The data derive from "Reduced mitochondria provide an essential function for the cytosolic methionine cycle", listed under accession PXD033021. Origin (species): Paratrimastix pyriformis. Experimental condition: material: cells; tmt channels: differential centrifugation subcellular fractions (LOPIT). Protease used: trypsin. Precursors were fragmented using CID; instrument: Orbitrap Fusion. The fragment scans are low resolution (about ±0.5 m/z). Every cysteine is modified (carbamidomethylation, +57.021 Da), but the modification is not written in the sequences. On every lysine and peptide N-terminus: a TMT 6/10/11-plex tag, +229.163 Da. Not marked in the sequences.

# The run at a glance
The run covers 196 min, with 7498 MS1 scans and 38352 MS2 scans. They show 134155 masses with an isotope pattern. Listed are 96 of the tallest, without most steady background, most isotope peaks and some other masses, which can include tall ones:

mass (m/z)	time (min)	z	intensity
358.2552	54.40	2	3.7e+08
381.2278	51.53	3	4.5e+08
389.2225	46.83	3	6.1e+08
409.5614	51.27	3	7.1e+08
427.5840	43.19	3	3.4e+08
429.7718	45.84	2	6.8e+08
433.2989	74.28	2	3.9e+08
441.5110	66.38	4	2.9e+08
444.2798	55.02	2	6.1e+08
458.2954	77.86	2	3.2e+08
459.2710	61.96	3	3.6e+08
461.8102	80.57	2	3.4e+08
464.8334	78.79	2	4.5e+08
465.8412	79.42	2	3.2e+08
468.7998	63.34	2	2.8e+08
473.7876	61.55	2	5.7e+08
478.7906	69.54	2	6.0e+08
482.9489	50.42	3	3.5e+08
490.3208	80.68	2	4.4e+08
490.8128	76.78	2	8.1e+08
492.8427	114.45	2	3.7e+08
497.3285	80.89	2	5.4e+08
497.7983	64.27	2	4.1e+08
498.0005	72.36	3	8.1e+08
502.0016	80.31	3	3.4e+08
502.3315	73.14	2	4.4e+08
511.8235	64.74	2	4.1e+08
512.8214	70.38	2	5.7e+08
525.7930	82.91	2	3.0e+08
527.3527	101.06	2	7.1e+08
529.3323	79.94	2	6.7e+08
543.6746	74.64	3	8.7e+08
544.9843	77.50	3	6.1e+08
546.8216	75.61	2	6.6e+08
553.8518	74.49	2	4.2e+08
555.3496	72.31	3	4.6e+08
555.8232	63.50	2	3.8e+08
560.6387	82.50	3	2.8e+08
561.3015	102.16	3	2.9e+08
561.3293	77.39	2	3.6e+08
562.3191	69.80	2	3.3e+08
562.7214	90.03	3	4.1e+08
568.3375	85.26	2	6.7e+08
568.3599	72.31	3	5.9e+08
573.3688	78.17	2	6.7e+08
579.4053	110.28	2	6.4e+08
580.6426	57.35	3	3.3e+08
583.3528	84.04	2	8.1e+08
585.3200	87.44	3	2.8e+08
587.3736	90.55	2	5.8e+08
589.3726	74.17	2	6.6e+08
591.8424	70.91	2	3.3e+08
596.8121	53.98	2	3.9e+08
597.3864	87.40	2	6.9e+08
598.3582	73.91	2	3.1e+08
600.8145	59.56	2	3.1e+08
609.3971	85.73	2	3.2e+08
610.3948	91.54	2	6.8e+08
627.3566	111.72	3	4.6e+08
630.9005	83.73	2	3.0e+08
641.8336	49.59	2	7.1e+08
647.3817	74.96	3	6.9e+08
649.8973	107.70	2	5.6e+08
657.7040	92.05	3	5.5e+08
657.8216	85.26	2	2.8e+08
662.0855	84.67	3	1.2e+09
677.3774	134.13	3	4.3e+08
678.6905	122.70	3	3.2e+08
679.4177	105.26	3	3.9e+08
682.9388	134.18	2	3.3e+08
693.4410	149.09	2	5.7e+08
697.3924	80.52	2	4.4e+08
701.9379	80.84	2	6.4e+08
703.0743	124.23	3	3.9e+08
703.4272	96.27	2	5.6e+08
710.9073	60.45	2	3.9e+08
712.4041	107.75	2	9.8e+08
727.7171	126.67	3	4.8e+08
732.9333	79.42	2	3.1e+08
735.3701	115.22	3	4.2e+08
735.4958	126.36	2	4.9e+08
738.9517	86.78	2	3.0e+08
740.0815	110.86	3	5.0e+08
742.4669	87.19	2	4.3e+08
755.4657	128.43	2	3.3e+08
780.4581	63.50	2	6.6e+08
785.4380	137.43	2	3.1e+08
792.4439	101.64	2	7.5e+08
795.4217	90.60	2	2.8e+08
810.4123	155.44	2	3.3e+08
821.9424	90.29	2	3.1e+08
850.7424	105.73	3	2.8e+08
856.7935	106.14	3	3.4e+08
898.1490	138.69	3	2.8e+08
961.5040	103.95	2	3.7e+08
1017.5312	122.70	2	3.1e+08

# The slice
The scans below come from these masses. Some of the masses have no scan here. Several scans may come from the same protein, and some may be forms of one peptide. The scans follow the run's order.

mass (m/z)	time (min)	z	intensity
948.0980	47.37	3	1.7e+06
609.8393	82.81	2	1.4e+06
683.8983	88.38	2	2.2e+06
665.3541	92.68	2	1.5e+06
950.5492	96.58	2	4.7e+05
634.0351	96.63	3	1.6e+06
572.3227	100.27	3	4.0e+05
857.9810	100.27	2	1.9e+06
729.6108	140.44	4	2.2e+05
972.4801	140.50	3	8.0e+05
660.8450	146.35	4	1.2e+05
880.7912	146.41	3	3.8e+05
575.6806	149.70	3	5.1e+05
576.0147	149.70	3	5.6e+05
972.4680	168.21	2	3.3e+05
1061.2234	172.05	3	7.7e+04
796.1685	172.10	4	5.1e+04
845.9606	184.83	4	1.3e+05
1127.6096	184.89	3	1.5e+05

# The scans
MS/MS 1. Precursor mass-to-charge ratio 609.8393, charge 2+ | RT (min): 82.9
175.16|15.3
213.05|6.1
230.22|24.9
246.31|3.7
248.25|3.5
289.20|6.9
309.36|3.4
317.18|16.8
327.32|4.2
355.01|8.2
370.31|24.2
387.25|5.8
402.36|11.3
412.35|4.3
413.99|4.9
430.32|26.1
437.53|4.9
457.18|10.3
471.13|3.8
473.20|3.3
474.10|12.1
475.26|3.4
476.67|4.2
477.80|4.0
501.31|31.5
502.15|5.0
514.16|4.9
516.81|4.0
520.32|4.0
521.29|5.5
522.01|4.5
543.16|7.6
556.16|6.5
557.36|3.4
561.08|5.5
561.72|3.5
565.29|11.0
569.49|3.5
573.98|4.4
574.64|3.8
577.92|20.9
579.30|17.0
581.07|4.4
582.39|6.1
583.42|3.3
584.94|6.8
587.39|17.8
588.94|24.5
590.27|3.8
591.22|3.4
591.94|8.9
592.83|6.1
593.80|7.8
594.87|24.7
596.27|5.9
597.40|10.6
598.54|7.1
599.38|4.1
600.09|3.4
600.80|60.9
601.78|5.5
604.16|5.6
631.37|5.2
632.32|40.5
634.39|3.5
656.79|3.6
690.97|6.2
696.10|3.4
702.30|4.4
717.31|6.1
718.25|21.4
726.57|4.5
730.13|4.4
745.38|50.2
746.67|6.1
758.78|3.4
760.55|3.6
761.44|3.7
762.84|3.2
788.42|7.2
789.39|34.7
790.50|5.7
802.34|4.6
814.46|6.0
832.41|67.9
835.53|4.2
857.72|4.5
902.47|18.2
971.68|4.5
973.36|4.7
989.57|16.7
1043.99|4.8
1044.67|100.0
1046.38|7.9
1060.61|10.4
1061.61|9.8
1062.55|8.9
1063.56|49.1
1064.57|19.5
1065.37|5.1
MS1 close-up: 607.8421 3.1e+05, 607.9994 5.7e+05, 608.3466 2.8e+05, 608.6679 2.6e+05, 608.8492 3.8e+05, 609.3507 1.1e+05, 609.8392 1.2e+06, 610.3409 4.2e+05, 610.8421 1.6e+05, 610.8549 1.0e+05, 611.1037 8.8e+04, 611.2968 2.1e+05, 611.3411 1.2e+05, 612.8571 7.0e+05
Assignment: SIAMISPDR
Est. probability: 99%
Alternative assignments: none in contention
Source protein: Dynein heavy chain, cytoplasmic (PAPYR_1884, A0ABQ8UVI2)
Matched peaks: [(175.16, "y1"), (387.25, "y3"), (474.10, "y4"), (587.39, "y5"), (718.25, "y6"), (789.39, "y7"), (902.47, "y8"), (317.18, "b1"), (430.32, "b2"), (501.31, "b3"), (632.32, "b4"), (745.38, "b5"), (832.41, "b6"), (1044.67, "b8"), (457.18, "y4-NH3"), (412.35, "b2-H2O"), (814.46, "b6-H2O"), (289.20, "a1"), (402.36, "a2"), (600.80, "precursor-H2O²⁺"), (475.26, "y4 M+1"), (502.15, "b3 M+1"), (790.50, "y7 M+1")]

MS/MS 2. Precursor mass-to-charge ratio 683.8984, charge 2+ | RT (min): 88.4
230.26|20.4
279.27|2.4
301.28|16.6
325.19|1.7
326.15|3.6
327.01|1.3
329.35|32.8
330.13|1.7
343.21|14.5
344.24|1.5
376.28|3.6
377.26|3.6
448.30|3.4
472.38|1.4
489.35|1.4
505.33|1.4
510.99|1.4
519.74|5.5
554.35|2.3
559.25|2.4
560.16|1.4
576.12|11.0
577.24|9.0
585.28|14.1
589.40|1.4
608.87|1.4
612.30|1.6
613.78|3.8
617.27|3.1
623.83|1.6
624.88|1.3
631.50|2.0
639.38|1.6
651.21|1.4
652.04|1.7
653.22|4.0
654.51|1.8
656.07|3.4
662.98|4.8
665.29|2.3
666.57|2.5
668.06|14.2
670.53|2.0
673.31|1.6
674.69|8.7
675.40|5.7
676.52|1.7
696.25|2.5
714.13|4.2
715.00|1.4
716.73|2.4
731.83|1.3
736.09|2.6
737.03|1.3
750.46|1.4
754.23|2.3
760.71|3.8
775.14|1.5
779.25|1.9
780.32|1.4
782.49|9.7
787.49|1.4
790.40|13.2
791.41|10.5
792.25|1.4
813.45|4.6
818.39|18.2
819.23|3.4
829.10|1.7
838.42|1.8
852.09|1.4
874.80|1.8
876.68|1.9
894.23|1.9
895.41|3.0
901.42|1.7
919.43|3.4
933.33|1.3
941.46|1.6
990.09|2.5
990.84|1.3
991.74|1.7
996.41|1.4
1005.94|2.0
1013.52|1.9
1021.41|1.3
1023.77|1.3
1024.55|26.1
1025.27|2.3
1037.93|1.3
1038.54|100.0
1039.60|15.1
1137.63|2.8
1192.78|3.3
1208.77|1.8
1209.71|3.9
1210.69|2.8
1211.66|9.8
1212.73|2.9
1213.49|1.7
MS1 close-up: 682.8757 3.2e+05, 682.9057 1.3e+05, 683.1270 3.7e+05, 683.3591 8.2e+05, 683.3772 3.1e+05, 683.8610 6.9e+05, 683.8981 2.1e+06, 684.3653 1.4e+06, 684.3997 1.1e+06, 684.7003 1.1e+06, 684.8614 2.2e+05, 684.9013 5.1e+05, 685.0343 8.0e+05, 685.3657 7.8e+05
Assignment: VPQVELEPAR
Est. probability: 99%
Alternative assignments: none in contention
Source protein: Dynein heavy chain, cytoplasmic (PAPYR_1884, A0ABQ8UVI2)
Matched peaks: [(343.21, "y3"), (585.28, "y5"), (813.45, "y7"), (1038.54, "y9"), (519.74, "y9²⁺"), (329.35, "b1"), (554.35, "b3"), (782.49, "b5"), (895.41, "b6"), (1024.55, "b7"), (1192.78, "b9"), (326.15, "y3-NH3"), (301.28, "a1"), (674.69, "precursor-H2O²⁺"), (1039.60, "y9 M+1")]

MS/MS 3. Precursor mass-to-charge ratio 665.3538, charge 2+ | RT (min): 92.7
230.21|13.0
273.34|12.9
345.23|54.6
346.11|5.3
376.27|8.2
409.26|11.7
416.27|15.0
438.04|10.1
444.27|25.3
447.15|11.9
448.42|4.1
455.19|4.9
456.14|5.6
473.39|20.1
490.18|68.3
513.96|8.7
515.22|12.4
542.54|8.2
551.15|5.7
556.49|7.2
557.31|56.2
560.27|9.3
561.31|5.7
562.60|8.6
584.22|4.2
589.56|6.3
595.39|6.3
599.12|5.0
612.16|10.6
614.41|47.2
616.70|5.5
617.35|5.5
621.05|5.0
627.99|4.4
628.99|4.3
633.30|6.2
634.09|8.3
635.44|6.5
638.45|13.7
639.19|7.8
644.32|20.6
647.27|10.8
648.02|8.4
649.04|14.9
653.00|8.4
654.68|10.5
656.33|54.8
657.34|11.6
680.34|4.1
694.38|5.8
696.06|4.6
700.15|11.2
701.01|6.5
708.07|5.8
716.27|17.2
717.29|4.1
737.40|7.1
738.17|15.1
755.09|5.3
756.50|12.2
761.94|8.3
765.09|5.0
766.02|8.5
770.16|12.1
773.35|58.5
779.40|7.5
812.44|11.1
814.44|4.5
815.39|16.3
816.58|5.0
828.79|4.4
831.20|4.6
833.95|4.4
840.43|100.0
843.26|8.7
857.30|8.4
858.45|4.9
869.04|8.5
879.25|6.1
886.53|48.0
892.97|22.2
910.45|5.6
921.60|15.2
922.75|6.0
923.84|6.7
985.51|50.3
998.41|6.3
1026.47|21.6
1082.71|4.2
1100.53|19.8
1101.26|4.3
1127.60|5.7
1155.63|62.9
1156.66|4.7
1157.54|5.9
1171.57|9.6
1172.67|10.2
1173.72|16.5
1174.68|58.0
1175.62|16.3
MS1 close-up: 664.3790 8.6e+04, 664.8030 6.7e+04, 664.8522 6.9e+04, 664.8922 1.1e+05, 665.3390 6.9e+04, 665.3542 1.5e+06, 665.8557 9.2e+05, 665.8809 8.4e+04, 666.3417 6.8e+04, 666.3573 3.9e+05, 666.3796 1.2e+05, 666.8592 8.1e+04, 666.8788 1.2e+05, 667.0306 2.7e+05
Assignment: DVLGPEWER
Est. probability: 99%
Alternative assignments: none in contention
Source protein: Dynein heavy chain, cytoplasmic (PAPYR_1884, A0ABQ8UVI2)
Matched peaks: [(490.18, "y3"), (716.27, "y5"), (773.35, "y6"), (886.53, "y7"), (985.51, "y8"), (345.23, "b1"), (444.27, "b2"), (557.31, "b3"), (614.41, "b4"), (840.43, "b6"), (1026.47, "b7"), (1155.63, "b8"), (416.27, "a2"), (812.44, "a6"), (1127.60, "a8"), (656.33, "precursor-H2O²⁺"), (717.29, "y5 M+1"), (1156.66, "b8 M+1")]

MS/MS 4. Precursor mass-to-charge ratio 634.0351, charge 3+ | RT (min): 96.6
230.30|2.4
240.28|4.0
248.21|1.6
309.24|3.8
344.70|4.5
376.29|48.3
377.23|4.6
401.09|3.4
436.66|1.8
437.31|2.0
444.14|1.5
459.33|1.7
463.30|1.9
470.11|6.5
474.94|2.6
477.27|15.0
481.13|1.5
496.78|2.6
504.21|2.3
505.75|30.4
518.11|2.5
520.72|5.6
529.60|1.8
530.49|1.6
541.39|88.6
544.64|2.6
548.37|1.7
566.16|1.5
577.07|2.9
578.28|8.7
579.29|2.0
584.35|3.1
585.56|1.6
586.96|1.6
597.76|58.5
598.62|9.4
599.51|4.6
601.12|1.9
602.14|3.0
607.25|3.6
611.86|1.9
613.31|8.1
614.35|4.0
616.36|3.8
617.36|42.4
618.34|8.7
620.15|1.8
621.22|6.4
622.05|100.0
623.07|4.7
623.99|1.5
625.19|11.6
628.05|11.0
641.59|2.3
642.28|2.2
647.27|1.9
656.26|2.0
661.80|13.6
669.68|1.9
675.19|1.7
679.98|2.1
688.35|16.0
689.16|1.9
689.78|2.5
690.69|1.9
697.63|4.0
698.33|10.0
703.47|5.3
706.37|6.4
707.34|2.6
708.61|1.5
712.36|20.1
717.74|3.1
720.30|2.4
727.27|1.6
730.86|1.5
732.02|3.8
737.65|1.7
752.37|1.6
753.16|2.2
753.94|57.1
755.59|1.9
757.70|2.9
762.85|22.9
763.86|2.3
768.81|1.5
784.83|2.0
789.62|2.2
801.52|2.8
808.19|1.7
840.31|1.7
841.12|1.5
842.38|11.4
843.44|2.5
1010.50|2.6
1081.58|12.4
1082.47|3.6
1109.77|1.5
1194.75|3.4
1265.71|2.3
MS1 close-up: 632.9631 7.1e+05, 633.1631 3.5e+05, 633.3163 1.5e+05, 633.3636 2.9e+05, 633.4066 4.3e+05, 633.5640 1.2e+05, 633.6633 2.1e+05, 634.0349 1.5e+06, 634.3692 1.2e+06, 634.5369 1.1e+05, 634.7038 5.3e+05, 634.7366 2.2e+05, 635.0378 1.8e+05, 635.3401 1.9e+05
Assignment: LGQGAADPAALAGTTK
Est. probability: 99%
Alternative assignments: none in contention
Source protein: Dynein heavy chain, cytoplasmic (PAPYR_1884, A0ABQ8UVI2)
Matched peaks: [(376.29, "y1"), (477.27, "y2"), (578.28, "y3"), (706.37, "y5"), (842.38, "b7"), (1010.50, "b9"), (505.75, "b9²⁺"), (1081.58, "b10"), (541.39, "b10²⁺"), (1194.75, "b11"), (597.76, "b11²⁺"), (1265.71, "b12"), (661.80, "b13²⁺"), (712.36, "b14²⁺"), (762.85, "b15²⁺"), (617.36, "y4-H2O"), (688.35, "y5-H2O"), (801.52, "y6-H2O"), (496.78, "b9-H2O²⁺"), (753.94, "b15-H2O²⁺"), (628.05, "precursor-H2O³⁺"), (377.23, "y1 M+1"), (579.29, "y3 M+1"), (689.16, "y5-H2O M+1"), (707.34, "y5 M+1"), (843.44, "b7 M+1"), (1082.47, "b10 M+1")]

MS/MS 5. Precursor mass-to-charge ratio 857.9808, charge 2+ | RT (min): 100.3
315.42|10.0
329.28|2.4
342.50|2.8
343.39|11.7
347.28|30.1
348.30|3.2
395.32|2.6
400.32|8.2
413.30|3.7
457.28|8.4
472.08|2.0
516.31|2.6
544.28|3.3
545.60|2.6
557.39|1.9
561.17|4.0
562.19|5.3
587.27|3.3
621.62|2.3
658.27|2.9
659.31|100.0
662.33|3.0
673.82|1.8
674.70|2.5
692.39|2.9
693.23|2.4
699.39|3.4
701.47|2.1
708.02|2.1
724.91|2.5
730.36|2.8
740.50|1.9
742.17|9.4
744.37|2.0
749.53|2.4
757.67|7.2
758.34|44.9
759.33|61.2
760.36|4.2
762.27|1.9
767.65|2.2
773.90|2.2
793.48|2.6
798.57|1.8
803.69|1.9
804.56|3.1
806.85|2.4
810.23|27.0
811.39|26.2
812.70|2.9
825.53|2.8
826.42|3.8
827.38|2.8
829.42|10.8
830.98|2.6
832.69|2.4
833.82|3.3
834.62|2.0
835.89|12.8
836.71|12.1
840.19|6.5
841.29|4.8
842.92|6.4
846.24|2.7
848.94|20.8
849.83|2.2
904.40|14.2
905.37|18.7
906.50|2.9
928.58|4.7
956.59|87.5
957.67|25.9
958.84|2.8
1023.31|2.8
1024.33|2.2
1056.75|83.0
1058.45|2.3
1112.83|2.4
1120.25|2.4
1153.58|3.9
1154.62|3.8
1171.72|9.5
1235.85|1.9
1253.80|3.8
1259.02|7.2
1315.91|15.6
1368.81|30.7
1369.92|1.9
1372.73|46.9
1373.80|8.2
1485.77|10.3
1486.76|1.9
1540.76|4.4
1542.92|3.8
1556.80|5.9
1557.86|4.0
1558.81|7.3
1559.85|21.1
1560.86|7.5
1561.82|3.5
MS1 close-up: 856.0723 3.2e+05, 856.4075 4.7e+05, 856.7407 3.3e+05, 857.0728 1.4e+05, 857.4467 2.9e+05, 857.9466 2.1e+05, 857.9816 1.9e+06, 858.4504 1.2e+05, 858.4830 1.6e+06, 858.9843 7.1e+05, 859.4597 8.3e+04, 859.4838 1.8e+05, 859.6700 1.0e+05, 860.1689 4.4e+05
Assignment: IGGSDVVVPTVDTAR
Est. probability: 99%
Alternative assignments: none in contention
Source protein: Dynein heavy chain, cytoplasmic (PAPYR_1884, A0ABQ8UVI2)
Matched peaks: [(347.28, "y3"), (662.33, "y6"), (759.33, "y7"), (1056.75, "y10"), (1171.72, "y11"), (1315.91, "y13"), (1372.73, "y14"), (343.39, "b1"), (400.32, "b2"), (457.28, "b3"), (659.31, "b5"), (758.34, "b6"), (956.59, "b8"), (1253.80, "b11"), (1368.81, "b12"), (1540.76, "b14"), (329.28, "y3-H2O"), (1153.58, "y11-H2O"), (740.50, "b6-H2O"), (1235.85, "b11-H2O"), (315.42, "a1"), (516.31, "a4"), (848.94, "precursor-H2O²⁺"), (760.36, "y7 M+1"), (1369.92, "b12 M+1"), (1373.80, "y14 M+1")]

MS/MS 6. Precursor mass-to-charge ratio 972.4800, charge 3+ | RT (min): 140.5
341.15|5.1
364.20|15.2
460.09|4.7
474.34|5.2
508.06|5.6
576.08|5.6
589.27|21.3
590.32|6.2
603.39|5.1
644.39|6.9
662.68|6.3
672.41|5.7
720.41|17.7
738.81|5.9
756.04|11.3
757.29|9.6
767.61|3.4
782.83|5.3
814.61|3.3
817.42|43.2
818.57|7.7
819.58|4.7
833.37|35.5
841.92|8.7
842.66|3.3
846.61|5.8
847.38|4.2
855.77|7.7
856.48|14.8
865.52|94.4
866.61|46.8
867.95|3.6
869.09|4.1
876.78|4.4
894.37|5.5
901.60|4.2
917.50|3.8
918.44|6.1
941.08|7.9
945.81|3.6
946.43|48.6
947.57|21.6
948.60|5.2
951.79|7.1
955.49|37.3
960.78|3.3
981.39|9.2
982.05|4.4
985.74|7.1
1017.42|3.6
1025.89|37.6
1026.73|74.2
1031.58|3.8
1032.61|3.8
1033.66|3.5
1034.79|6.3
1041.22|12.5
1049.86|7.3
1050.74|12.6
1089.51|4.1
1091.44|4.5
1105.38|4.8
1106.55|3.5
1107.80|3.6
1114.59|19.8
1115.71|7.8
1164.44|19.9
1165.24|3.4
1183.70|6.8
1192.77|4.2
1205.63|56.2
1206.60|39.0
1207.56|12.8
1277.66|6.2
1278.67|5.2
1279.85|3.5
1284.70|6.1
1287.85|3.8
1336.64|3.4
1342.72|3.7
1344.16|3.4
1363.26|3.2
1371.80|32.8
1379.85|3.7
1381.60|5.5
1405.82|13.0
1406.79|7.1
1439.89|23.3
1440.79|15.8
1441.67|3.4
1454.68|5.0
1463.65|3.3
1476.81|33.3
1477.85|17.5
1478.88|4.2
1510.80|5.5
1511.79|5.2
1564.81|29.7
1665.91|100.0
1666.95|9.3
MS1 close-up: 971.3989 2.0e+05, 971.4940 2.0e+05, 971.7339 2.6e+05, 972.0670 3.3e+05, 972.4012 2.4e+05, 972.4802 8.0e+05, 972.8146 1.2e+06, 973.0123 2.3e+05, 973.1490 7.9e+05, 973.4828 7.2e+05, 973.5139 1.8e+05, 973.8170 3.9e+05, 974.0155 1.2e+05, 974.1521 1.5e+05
Assignment: LMDLDEPAYQAPHPQDPFLAFDR
Est. probability: 99%
Alternative assignments: none in contention
Source protein: Dynein heavy chain, cytoplasmic (PAPYR_1884, A0ABQ8UVI2)
Matched peaks: [(865.52, "y7"), (1205.63, "y10"), (1342.72, "y11"), (1439.89, "y12"), (720.41, "y12²⁺"), (1510.80, "y13"), (756.04, "y13²⁺"), (901.60, "y15²⁺"), (985.74, "y17²⁺"), (1164.44, "y20²⁺"), (474.34, "b2"), (589.27, "b3"), (817.42, "b5"), (946.43, "b6"), (1114.59, "b8"), (1277.66, "b9"), (1405.82, "b10"), (1476.81, "b11"), (1025.89, "b16²⁺"), (1041.22, "y18-H2O²⁺"), (590.32, "b3 M+1"), (818.57, "b5 M+1"), (866.61, "y7 M+1"), (947.57, "b6 M+1"), (1115.71, "b8 M+1"), (1206.60, "y10 M+1"), (1278.67, "b9 M+1"), (1406.79, "b10 M+1"), (1440.79, "y12 M+1"), (1477.85, "b11 M+1"), (1511.79, "y13 M+1")]

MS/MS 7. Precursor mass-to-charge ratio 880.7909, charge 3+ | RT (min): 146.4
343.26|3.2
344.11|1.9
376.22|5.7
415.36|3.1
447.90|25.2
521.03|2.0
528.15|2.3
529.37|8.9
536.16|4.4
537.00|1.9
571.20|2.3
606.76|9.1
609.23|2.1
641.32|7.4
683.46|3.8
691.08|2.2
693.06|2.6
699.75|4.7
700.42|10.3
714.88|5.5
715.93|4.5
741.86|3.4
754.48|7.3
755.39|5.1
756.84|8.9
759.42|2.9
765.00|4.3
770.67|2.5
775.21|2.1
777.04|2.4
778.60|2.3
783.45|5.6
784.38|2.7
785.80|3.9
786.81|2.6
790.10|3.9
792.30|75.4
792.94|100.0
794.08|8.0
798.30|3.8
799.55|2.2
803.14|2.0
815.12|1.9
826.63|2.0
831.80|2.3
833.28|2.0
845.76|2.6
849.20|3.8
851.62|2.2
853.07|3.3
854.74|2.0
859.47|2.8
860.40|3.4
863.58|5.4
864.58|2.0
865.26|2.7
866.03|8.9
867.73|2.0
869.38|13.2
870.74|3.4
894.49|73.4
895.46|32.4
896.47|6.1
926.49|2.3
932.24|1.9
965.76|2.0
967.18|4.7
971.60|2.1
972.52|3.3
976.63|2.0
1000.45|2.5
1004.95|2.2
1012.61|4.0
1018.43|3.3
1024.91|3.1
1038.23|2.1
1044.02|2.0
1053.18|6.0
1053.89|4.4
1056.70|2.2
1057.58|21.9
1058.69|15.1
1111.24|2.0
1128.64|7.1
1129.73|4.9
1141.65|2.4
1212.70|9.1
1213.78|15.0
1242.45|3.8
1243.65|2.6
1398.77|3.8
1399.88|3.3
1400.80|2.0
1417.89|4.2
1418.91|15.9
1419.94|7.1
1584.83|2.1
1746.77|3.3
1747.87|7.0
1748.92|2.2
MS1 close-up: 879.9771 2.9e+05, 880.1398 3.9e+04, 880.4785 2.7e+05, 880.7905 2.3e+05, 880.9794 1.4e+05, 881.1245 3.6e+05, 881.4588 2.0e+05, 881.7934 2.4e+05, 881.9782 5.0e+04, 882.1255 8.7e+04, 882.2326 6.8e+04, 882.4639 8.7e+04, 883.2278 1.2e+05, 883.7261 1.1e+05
Assignment: NALLLEEEAWNAYPNFCK
Est. probability: 99%
Alternative assignments: none in contention
Source protein: Dynein heavy chain, cytoplasmic (PAPYR_1884, A0ABQ8UVI2)
Matched peaks: [(376.22, "y1"), (683.46, "y3"), (894.49, "y5"), (447.90, "y5²⁺"), (1057.58, "y6"), (529.37, "y6²⁺"), (1128.64, "y7"), (714.88, "y9²⁺"), (1000.45, "y14²⁺"), (415.36, "b2"), (754.48, "b5"), (1012.61, "b7"), (1141.65, "b8"), (1212.70, "b9"), (606.76, "b9²⁺"), (1398.77, "b10"), (756.84, "b11²⁺"), (792.30, "b12²⁺"), (1053.18, "b16²⁺"), (895.46, "y5 M+1"), (1058.69, "y6 M+1"), (1129.73, "y7 M+1"), (1399.88, "b10 M+1")]

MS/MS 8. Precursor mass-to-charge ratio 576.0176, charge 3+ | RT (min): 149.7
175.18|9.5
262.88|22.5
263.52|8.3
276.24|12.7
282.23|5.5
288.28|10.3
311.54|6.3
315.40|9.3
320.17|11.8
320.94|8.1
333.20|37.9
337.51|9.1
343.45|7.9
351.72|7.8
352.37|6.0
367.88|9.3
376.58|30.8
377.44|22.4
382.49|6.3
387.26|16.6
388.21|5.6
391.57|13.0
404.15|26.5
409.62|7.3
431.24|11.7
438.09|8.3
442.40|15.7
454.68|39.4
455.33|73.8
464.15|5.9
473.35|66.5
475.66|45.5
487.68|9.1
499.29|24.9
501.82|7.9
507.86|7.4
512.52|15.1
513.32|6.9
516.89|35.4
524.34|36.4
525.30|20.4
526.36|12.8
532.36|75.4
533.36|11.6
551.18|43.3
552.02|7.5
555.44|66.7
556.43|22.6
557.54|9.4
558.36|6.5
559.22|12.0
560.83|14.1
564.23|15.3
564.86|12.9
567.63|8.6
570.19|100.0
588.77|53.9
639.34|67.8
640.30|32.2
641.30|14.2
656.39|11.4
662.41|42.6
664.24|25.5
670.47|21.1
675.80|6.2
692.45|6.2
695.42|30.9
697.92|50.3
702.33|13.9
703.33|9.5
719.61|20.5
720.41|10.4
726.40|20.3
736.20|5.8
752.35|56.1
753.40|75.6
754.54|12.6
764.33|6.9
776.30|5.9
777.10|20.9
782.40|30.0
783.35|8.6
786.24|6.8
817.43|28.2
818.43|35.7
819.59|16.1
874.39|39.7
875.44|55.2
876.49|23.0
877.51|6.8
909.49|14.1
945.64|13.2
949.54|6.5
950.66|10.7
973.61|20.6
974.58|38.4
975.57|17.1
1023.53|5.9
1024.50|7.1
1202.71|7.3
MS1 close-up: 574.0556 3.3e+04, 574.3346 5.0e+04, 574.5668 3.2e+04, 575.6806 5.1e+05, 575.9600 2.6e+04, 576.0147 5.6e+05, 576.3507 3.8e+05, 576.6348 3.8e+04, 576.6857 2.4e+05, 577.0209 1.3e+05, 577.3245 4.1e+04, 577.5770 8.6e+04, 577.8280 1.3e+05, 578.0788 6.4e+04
Assignment: LVLFDGVLDHVLR isolated at M+1
Est. probability: 99%
Alternative assignments: none in contention
Source protein: Dynein heavy chain, cytoplasmic (PAPYR_1884, A0ABQ8UVI2)
Matched peaks: [(175.18, "y1"), (288.28, "y2"), (387.26, "y3"), (524.34, "y4"), (262.88, "y4²⁺"), (639.34, "y5"), (320.17, "y5²⁺"), (752.35, "y6"), (376.58, "y6²⁺"), (454.68, "y8²⁺"), (1023.53, "y9"), (512.52, "y9²⁺"), (442.40, "b2"), (555.44, "b3"), (702.33, "b4"), (817.43, "b5"), (874.39, "b6"), (438.09, "b6²⁺"), (973.61, "b7"), (719.61, "b11²⁺"), (367.88, "y6-H2O²⁺"), (388.21, "y3 M+1"), (556.43, "b3 M+1"), (640.30, "y5 M+1")]

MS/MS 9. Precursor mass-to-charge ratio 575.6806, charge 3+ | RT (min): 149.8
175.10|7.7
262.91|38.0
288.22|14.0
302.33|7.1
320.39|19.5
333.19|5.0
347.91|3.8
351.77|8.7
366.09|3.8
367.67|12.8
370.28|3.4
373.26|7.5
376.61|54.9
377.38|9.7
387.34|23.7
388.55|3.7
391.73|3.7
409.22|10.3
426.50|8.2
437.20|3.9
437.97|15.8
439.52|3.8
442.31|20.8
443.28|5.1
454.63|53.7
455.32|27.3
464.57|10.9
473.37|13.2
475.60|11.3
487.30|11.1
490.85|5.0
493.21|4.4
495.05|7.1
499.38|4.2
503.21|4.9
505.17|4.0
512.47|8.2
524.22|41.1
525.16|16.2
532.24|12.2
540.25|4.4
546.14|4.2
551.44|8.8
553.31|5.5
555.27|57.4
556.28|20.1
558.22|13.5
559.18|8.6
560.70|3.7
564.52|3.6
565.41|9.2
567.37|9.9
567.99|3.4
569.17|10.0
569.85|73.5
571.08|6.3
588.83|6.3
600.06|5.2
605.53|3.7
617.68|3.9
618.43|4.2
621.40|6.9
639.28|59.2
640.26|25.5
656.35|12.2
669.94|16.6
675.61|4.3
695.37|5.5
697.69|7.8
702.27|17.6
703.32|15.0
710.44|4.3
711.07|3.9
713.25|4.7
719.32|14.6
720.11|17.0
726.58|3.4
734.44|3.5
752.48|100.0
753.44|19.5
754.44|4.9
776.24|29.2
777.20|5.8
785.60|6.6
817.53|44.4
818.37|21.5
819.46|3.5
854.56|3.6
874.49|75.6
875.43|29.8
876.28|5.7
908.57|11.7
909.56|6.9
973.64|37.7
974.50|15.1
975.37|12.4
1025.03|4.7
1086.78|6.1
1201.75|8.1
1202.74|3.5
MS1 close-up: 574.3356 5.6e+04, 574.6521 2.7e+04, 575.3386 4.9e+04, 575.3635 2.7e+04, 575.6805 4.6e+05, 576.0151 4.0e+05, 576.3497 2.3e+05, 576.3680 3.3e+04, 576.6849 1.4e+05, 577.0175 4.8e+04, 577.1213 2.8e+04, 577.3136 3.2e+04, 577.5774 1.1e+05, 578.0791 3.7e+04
Assignment: LVLFDGVLDHVLR
Est. probability: 99%
Alternative assignments: none in contention
Source protein: Dynein heavy chain, cytoplasmic (PAPYR_1884, A0ABQ8UVI2)
Matched peaks: [(175.10, "y1"), (288.22, "y2"), (387.34, "y3"), (524.22, "y4"), (262.91, "y4²⁺"), (639.28, "y5"), (320.39, "y5²⁺"), (752.48, "y6"), (376.61, "y6²⁺"), (426.50, "y7²⁺"), (908.57, "y8"), (454.63, "y8²⁺"), (512.47, "y9²⁺"), (442.31, "b2"), (555.27, "b3"), (702.27, "b4"), (817.53, "b5"), (874.49, "b6"), (437.97, "b6²⁺"), (973.64, "b7"), (487.30, "b7²⁺"), (1086.78, "b8"), (1201.75, "b9"), (669.94, "b10²⁺"), (719.32, "b11²⁺"), (776.24, "b12²⁺"), (621.40, "y5-H2O"), (569.85, "precursor-H2O³⁺"), (443.28, "b2 M+1"), (525.16, "y4 M+1"), (556.28, "b3 M+1"), (640.26, "y5 M+1"), (753.44, "y6 M+1"), (818.37, "b5 M+1"), (875.43, "b6 M+1"), (909.56, "y8 M+1"), (974.50, "b7 M+1"), (1202.74, "b9 M+1")]

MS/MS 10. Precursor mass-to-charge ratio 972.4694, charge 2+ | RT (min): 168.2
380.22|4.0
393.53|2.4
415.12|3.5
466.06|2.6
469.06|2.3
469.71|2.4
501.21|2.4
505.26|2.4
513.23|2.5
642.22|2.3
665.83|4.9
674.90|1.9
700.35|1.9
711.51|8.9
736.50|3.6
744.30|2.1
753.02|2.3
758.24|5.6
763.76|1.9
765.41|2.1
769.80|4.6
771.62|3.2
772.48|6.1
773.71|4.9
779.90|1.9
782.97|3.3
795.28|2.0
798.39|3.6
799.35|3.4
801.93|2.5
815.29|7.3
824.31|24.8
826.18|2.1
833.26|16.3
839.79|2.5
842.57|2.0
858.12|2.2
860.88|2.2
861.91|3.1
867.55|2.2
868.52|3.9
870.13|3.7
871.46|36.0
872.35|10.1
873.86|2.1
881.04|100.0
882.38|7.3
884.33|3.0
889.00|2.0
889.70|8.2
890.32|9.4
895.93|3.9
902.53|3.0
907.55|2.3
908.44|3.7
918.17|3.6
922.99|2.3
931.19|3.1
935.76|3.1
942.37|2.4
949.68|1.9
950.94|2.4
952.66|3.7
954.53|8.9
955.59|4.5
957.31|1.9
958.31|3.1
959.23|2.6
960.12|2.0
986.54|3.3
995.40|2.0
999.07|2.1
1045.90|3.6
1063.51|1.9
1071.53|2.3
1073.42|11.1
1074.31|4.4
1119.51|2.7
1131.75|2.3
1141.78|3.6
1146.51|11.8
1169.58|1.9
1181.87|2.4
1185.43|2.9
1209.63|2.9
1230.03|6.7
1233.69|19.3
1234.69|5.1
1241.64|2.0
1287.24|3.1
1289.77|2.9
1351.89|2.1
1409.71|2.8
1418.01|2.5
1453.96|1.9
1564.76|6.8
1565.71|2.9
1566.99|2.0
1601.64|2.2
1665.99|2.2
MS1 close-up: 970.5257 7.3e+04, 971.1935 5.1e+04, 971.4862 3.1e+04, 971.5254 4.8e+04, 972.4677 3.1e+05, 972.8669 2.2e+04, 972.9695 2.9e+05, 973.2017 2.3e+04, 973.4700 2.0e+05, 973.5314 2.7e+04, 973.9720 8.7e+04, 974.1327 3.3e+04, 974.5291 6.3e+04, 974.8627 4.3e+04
Assignment: LGDQDIDCSPSFTLF
Est. probability: 99%
Alternative assignments: none in contention
Source protein: Dynein heavy chain, cytoplasmic (PAPYR_1884, A0ABQ8UVI2)
Matched peaks: [(380.22, "y3"), (711.51, "y6"), (798.39, "y7"), (1073.42, "y9"), (1601.64, "y14"), (871.46, "b6"), (986.54, "b7"), (1146.51, "b8"), (1233.69, "b9"), (1564.76, "b12"), (872.35, "b6 M+1"), (1074.31, "y9 M+1"), (1234.69, "b9 M+1"), (1565.71, "b12 M+1")]

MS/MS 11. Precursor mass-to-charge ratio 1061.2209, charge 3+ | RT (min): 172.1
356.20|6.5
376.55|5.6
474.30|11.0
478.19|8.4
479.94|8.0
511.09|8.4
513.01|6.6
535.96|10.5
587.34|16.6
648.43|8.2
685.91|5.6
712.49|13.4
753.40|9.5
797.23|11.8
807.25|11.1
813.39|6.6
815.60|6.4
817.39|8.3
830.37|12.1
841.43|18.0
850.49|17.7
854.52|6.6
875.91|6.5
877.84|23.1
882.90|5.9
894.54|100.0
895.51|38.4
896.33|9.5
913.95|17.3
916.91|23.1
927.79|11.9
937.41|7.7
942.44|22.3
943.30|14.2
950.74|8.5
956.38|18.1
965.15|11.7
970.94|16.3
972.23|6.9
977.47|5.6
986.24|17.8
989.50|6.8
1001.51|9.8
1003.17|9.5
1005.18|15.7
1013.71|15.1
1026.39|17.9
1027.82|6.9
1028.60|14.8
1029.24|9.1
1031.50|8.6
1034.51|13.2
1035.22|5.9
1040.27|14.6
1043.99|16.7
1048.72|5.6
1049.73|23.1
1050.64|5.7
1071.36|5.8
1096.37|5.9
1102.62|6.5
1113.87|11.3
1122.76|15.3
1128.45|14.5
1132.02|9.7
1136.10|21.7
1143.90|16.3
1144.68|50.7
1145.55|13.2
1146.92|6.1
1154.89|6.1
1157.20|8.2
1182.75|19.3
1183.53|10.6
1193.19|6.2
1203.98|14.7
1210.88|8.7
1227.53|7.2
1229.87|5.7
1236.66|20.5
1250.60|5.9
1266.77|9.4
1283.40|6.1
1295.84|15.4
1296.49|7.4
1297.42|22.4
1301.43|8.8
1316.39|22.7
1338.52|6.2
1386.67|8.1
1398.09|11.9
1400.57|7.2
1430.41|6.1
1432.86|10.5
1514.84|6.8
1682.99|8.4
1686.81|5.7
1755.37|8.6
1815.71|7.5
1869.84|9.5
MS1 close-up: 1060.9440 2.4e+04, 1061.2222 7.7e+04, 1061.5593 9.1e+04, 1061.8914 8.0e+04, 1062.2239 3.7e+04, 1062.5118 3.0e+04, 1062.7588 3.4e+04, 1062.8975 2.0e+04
Relative to scan 7, this peptide measures about 541.29 Da heavier. Recurring here: that scan's y5. Moved by the same mass, divided by the ion's charge: scan 7's b5 to 1295.84 (b10 here), b8 to 1682.99 (b13 here), b9²⁺ to 877.84 (b14²⁺ here), b11²⁺ to 1027.82 (b16²⁺ here).
Assignment: MILPSNALLLEEEAWNAYPNFCK
Est. probability: 99%
Alternative assignments: none in contention
Source protein: Dynein heavy chain, cytoplasmic (PAPYR_1884, A0ABQ8UVI2)
Matched peaks: [(894.54, "y5"), (1113.87, "y16²⁺"), (474.30, "b2"), (587.34, "b3"), (1182.75, "b9"), (1295.84, "b10"), (1682.99, "b13"), (877.84, "b14²⁺"), (1027.82, "b16²⁺"), (1144.68, "b18²⁺"), (1193.19, "b19²⁺"), (1869.84, "y13-NH3"), (753.40, "b5-H2O"), (895.51, "y5 M+1")]

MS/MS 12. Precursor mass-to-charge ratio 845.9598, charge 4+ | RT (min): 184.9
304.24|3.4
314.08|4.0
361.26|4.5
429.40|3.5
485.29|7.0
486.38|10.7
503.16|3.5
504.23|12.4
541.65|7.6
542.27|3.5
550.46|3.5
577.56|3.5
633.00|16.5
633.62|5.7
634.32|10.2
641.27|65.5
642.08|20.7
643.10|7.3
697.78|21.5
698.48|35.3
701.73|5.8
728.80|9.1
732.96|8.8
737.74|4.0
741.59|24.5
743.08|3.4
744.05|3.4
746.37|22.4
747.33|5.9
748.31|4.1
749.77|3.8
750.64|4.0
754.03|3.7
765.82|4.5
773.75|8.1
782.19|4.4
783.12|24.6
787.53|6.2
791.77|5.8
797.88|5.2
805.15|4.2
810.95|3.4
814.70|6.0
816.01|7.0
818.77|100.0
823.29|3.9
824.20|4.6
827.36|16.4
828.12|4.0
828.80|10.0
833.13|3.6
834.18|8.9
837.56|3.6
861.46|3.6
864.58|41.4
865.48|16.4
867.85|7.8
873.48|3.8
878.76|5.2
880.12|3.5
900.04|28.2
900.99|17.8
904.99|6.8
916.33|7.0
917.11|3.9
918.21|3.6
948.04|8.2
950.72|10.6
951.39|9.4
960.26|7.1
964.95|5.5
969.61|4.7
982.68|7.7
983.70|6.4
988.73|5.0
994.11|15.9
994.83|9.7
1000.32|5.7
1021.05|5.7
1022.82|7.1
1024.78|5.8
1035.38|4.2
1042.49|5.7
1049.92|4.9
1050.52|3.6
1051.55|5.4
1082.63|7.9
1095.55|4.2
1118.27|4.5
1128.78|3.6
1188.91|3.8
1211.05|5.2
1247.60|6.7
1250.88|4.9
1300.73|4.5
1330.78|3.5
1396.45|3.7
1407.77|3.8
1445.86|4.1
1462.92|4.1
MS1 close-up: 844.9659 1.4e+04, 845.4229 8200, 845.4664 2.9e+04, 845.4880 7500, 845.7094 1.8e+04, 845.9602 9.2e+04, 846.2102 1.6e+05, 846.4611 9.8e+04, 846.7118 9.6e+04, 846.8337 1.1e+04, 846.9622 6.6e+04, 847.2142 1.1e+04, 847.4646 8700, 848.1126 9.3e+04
Assignment: QLEQQLLQALSTAPGNLVESDAVIESLER
Est. probability: 99%
Alternative assignments: none in contention
Source protein: Dynein heavy chain, cytoplasmic (PAPYR_1884, A0ABQ8UVI2)
Matched peaks: [(304.24, "y2"), (504.23, "y4"), (746.37, "y6"), (916.33, "y8"), (1247.60, "y11"), (787.53, "y14²⁺"), (816.01, "y15²⁺"), (864.58, "y16²⁺"), (900.04, "y17²⁺"), (950.72, "y18²⁺"), (994.11, "y19²⁺"), (1050.52, "y20²⁺"), (969.61, "b6"), (1082.63, "b7"), (641.27, "b9²⁺"), (741.59, "b11²⁺"), (486.38, "y4-H2O"), (951.39, "b6-H2O"), (827.36, "y7-H2O or b13²⁺"), (747.33, "y6 M+1")]

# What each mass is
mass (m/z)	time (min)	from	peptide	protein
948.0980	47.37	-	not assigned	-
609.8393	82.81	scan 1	SIAMISPDR	Dynein heavy chain, cytoplasmic (A0ABQ8UVI2)
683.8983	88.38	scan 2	VPQVELEPAR	Dynein heavy chain, cytoplasmic (A0ABQ8UVI2)
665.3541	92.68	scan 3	DVLGPEWER	Dynein heavy chain, cytoplasmic (A0ABQ8UVI2)
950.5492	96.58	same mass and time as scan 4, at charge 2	LGQGAADPAALAGTTK	Dynein heavy chain, cytoplasmic (A0ABQ8UVI2)
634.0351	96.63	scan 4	LGQGAADPAALAGTTK	Dynein heavy chain, cytoplasmic (A0ABQ8UVI2)
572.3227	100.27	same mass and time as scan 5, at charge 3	IGGSDVVVPTVDTAR	Dynein heavy chain, cytoplasmic (A0ABQ8UVI2)
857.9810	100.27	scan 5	IGGSDVVVPTVDTAR	Dynein heavy chain, cytoplasmic (A0ABQ8UVI2)
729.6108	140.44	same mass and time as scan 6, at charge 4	LMDLDEPAYQAPHPQDPFLAFDR	Dynein heavy chain, cytoplasmic (A0ABQ8UVI2)
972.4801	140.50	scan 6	LMDLDEPAYQAPHPQDPFLAFDR	Dynein heavy chain, cytoplasmic (A0ABQ8UVI2)
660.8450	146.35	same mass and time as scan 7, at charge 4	NALLLEEEAWNAYPNFCK	Dynein heavy chain, cytoplasmic (A0ABQ8UVI2)
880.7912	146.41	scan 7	NALLLEEEAWNAYPNFCK	Dynein heavy chain, cytoplasmic (A0ABQ8UVI2)
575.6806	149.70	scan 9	LVLFDGVLDHVLR	Dynein heavy chain, cytoplasmic (A0ABQ8UVI2)
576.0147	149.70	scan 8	LVLFDGVLDHVLR isolated at M+1	Dynein heavy chain, cytoplasmic (A0ABQ8UVI2)
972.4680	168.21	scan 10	LGDQDIDCSPSFTLF	Dynein heavy chain, cytoplasmic (A0ABQ8UVI2)
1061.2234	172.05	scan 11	MILPSNALLLEEEAWNAYPNFCK	Dynein heavy chain, cytoplasmic (A0ABQ8UVI2)
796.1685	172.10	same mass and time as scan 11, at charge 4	MILPSNALLLEEEAWNAYPNFCK	Dynein heavy chain, cytoplasmic (A0ABQ8UVI2)
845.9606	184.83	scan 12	QLEQQLLQALSTAPGNLVESDAVIESLER	Dynein heavy chain, cytoplasmic (A0ABQ8UVI2)
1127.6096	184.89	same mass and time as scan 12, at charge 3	QLEQQLLQALSTAPGNLVESDAVIESLER	Dynein heavy chain, cytoplasmic (A0ABQ8UVI2)

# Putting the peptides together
- Scans 1, 2, 3, 4, 5, 6, 7, 8, 9, 10, 11 and 12: 11 peptides of Dynein heavy chain, cytoplasmic (PAPYR_1884, A0ABQ8UVI2). These scans cover residues 587-595, 1734-1749, 2016-2024, 2572-2596, 2954-2966, 3167-3189, 3686-3700, 3768-3796 and 4883-4905 of its 5169 residues.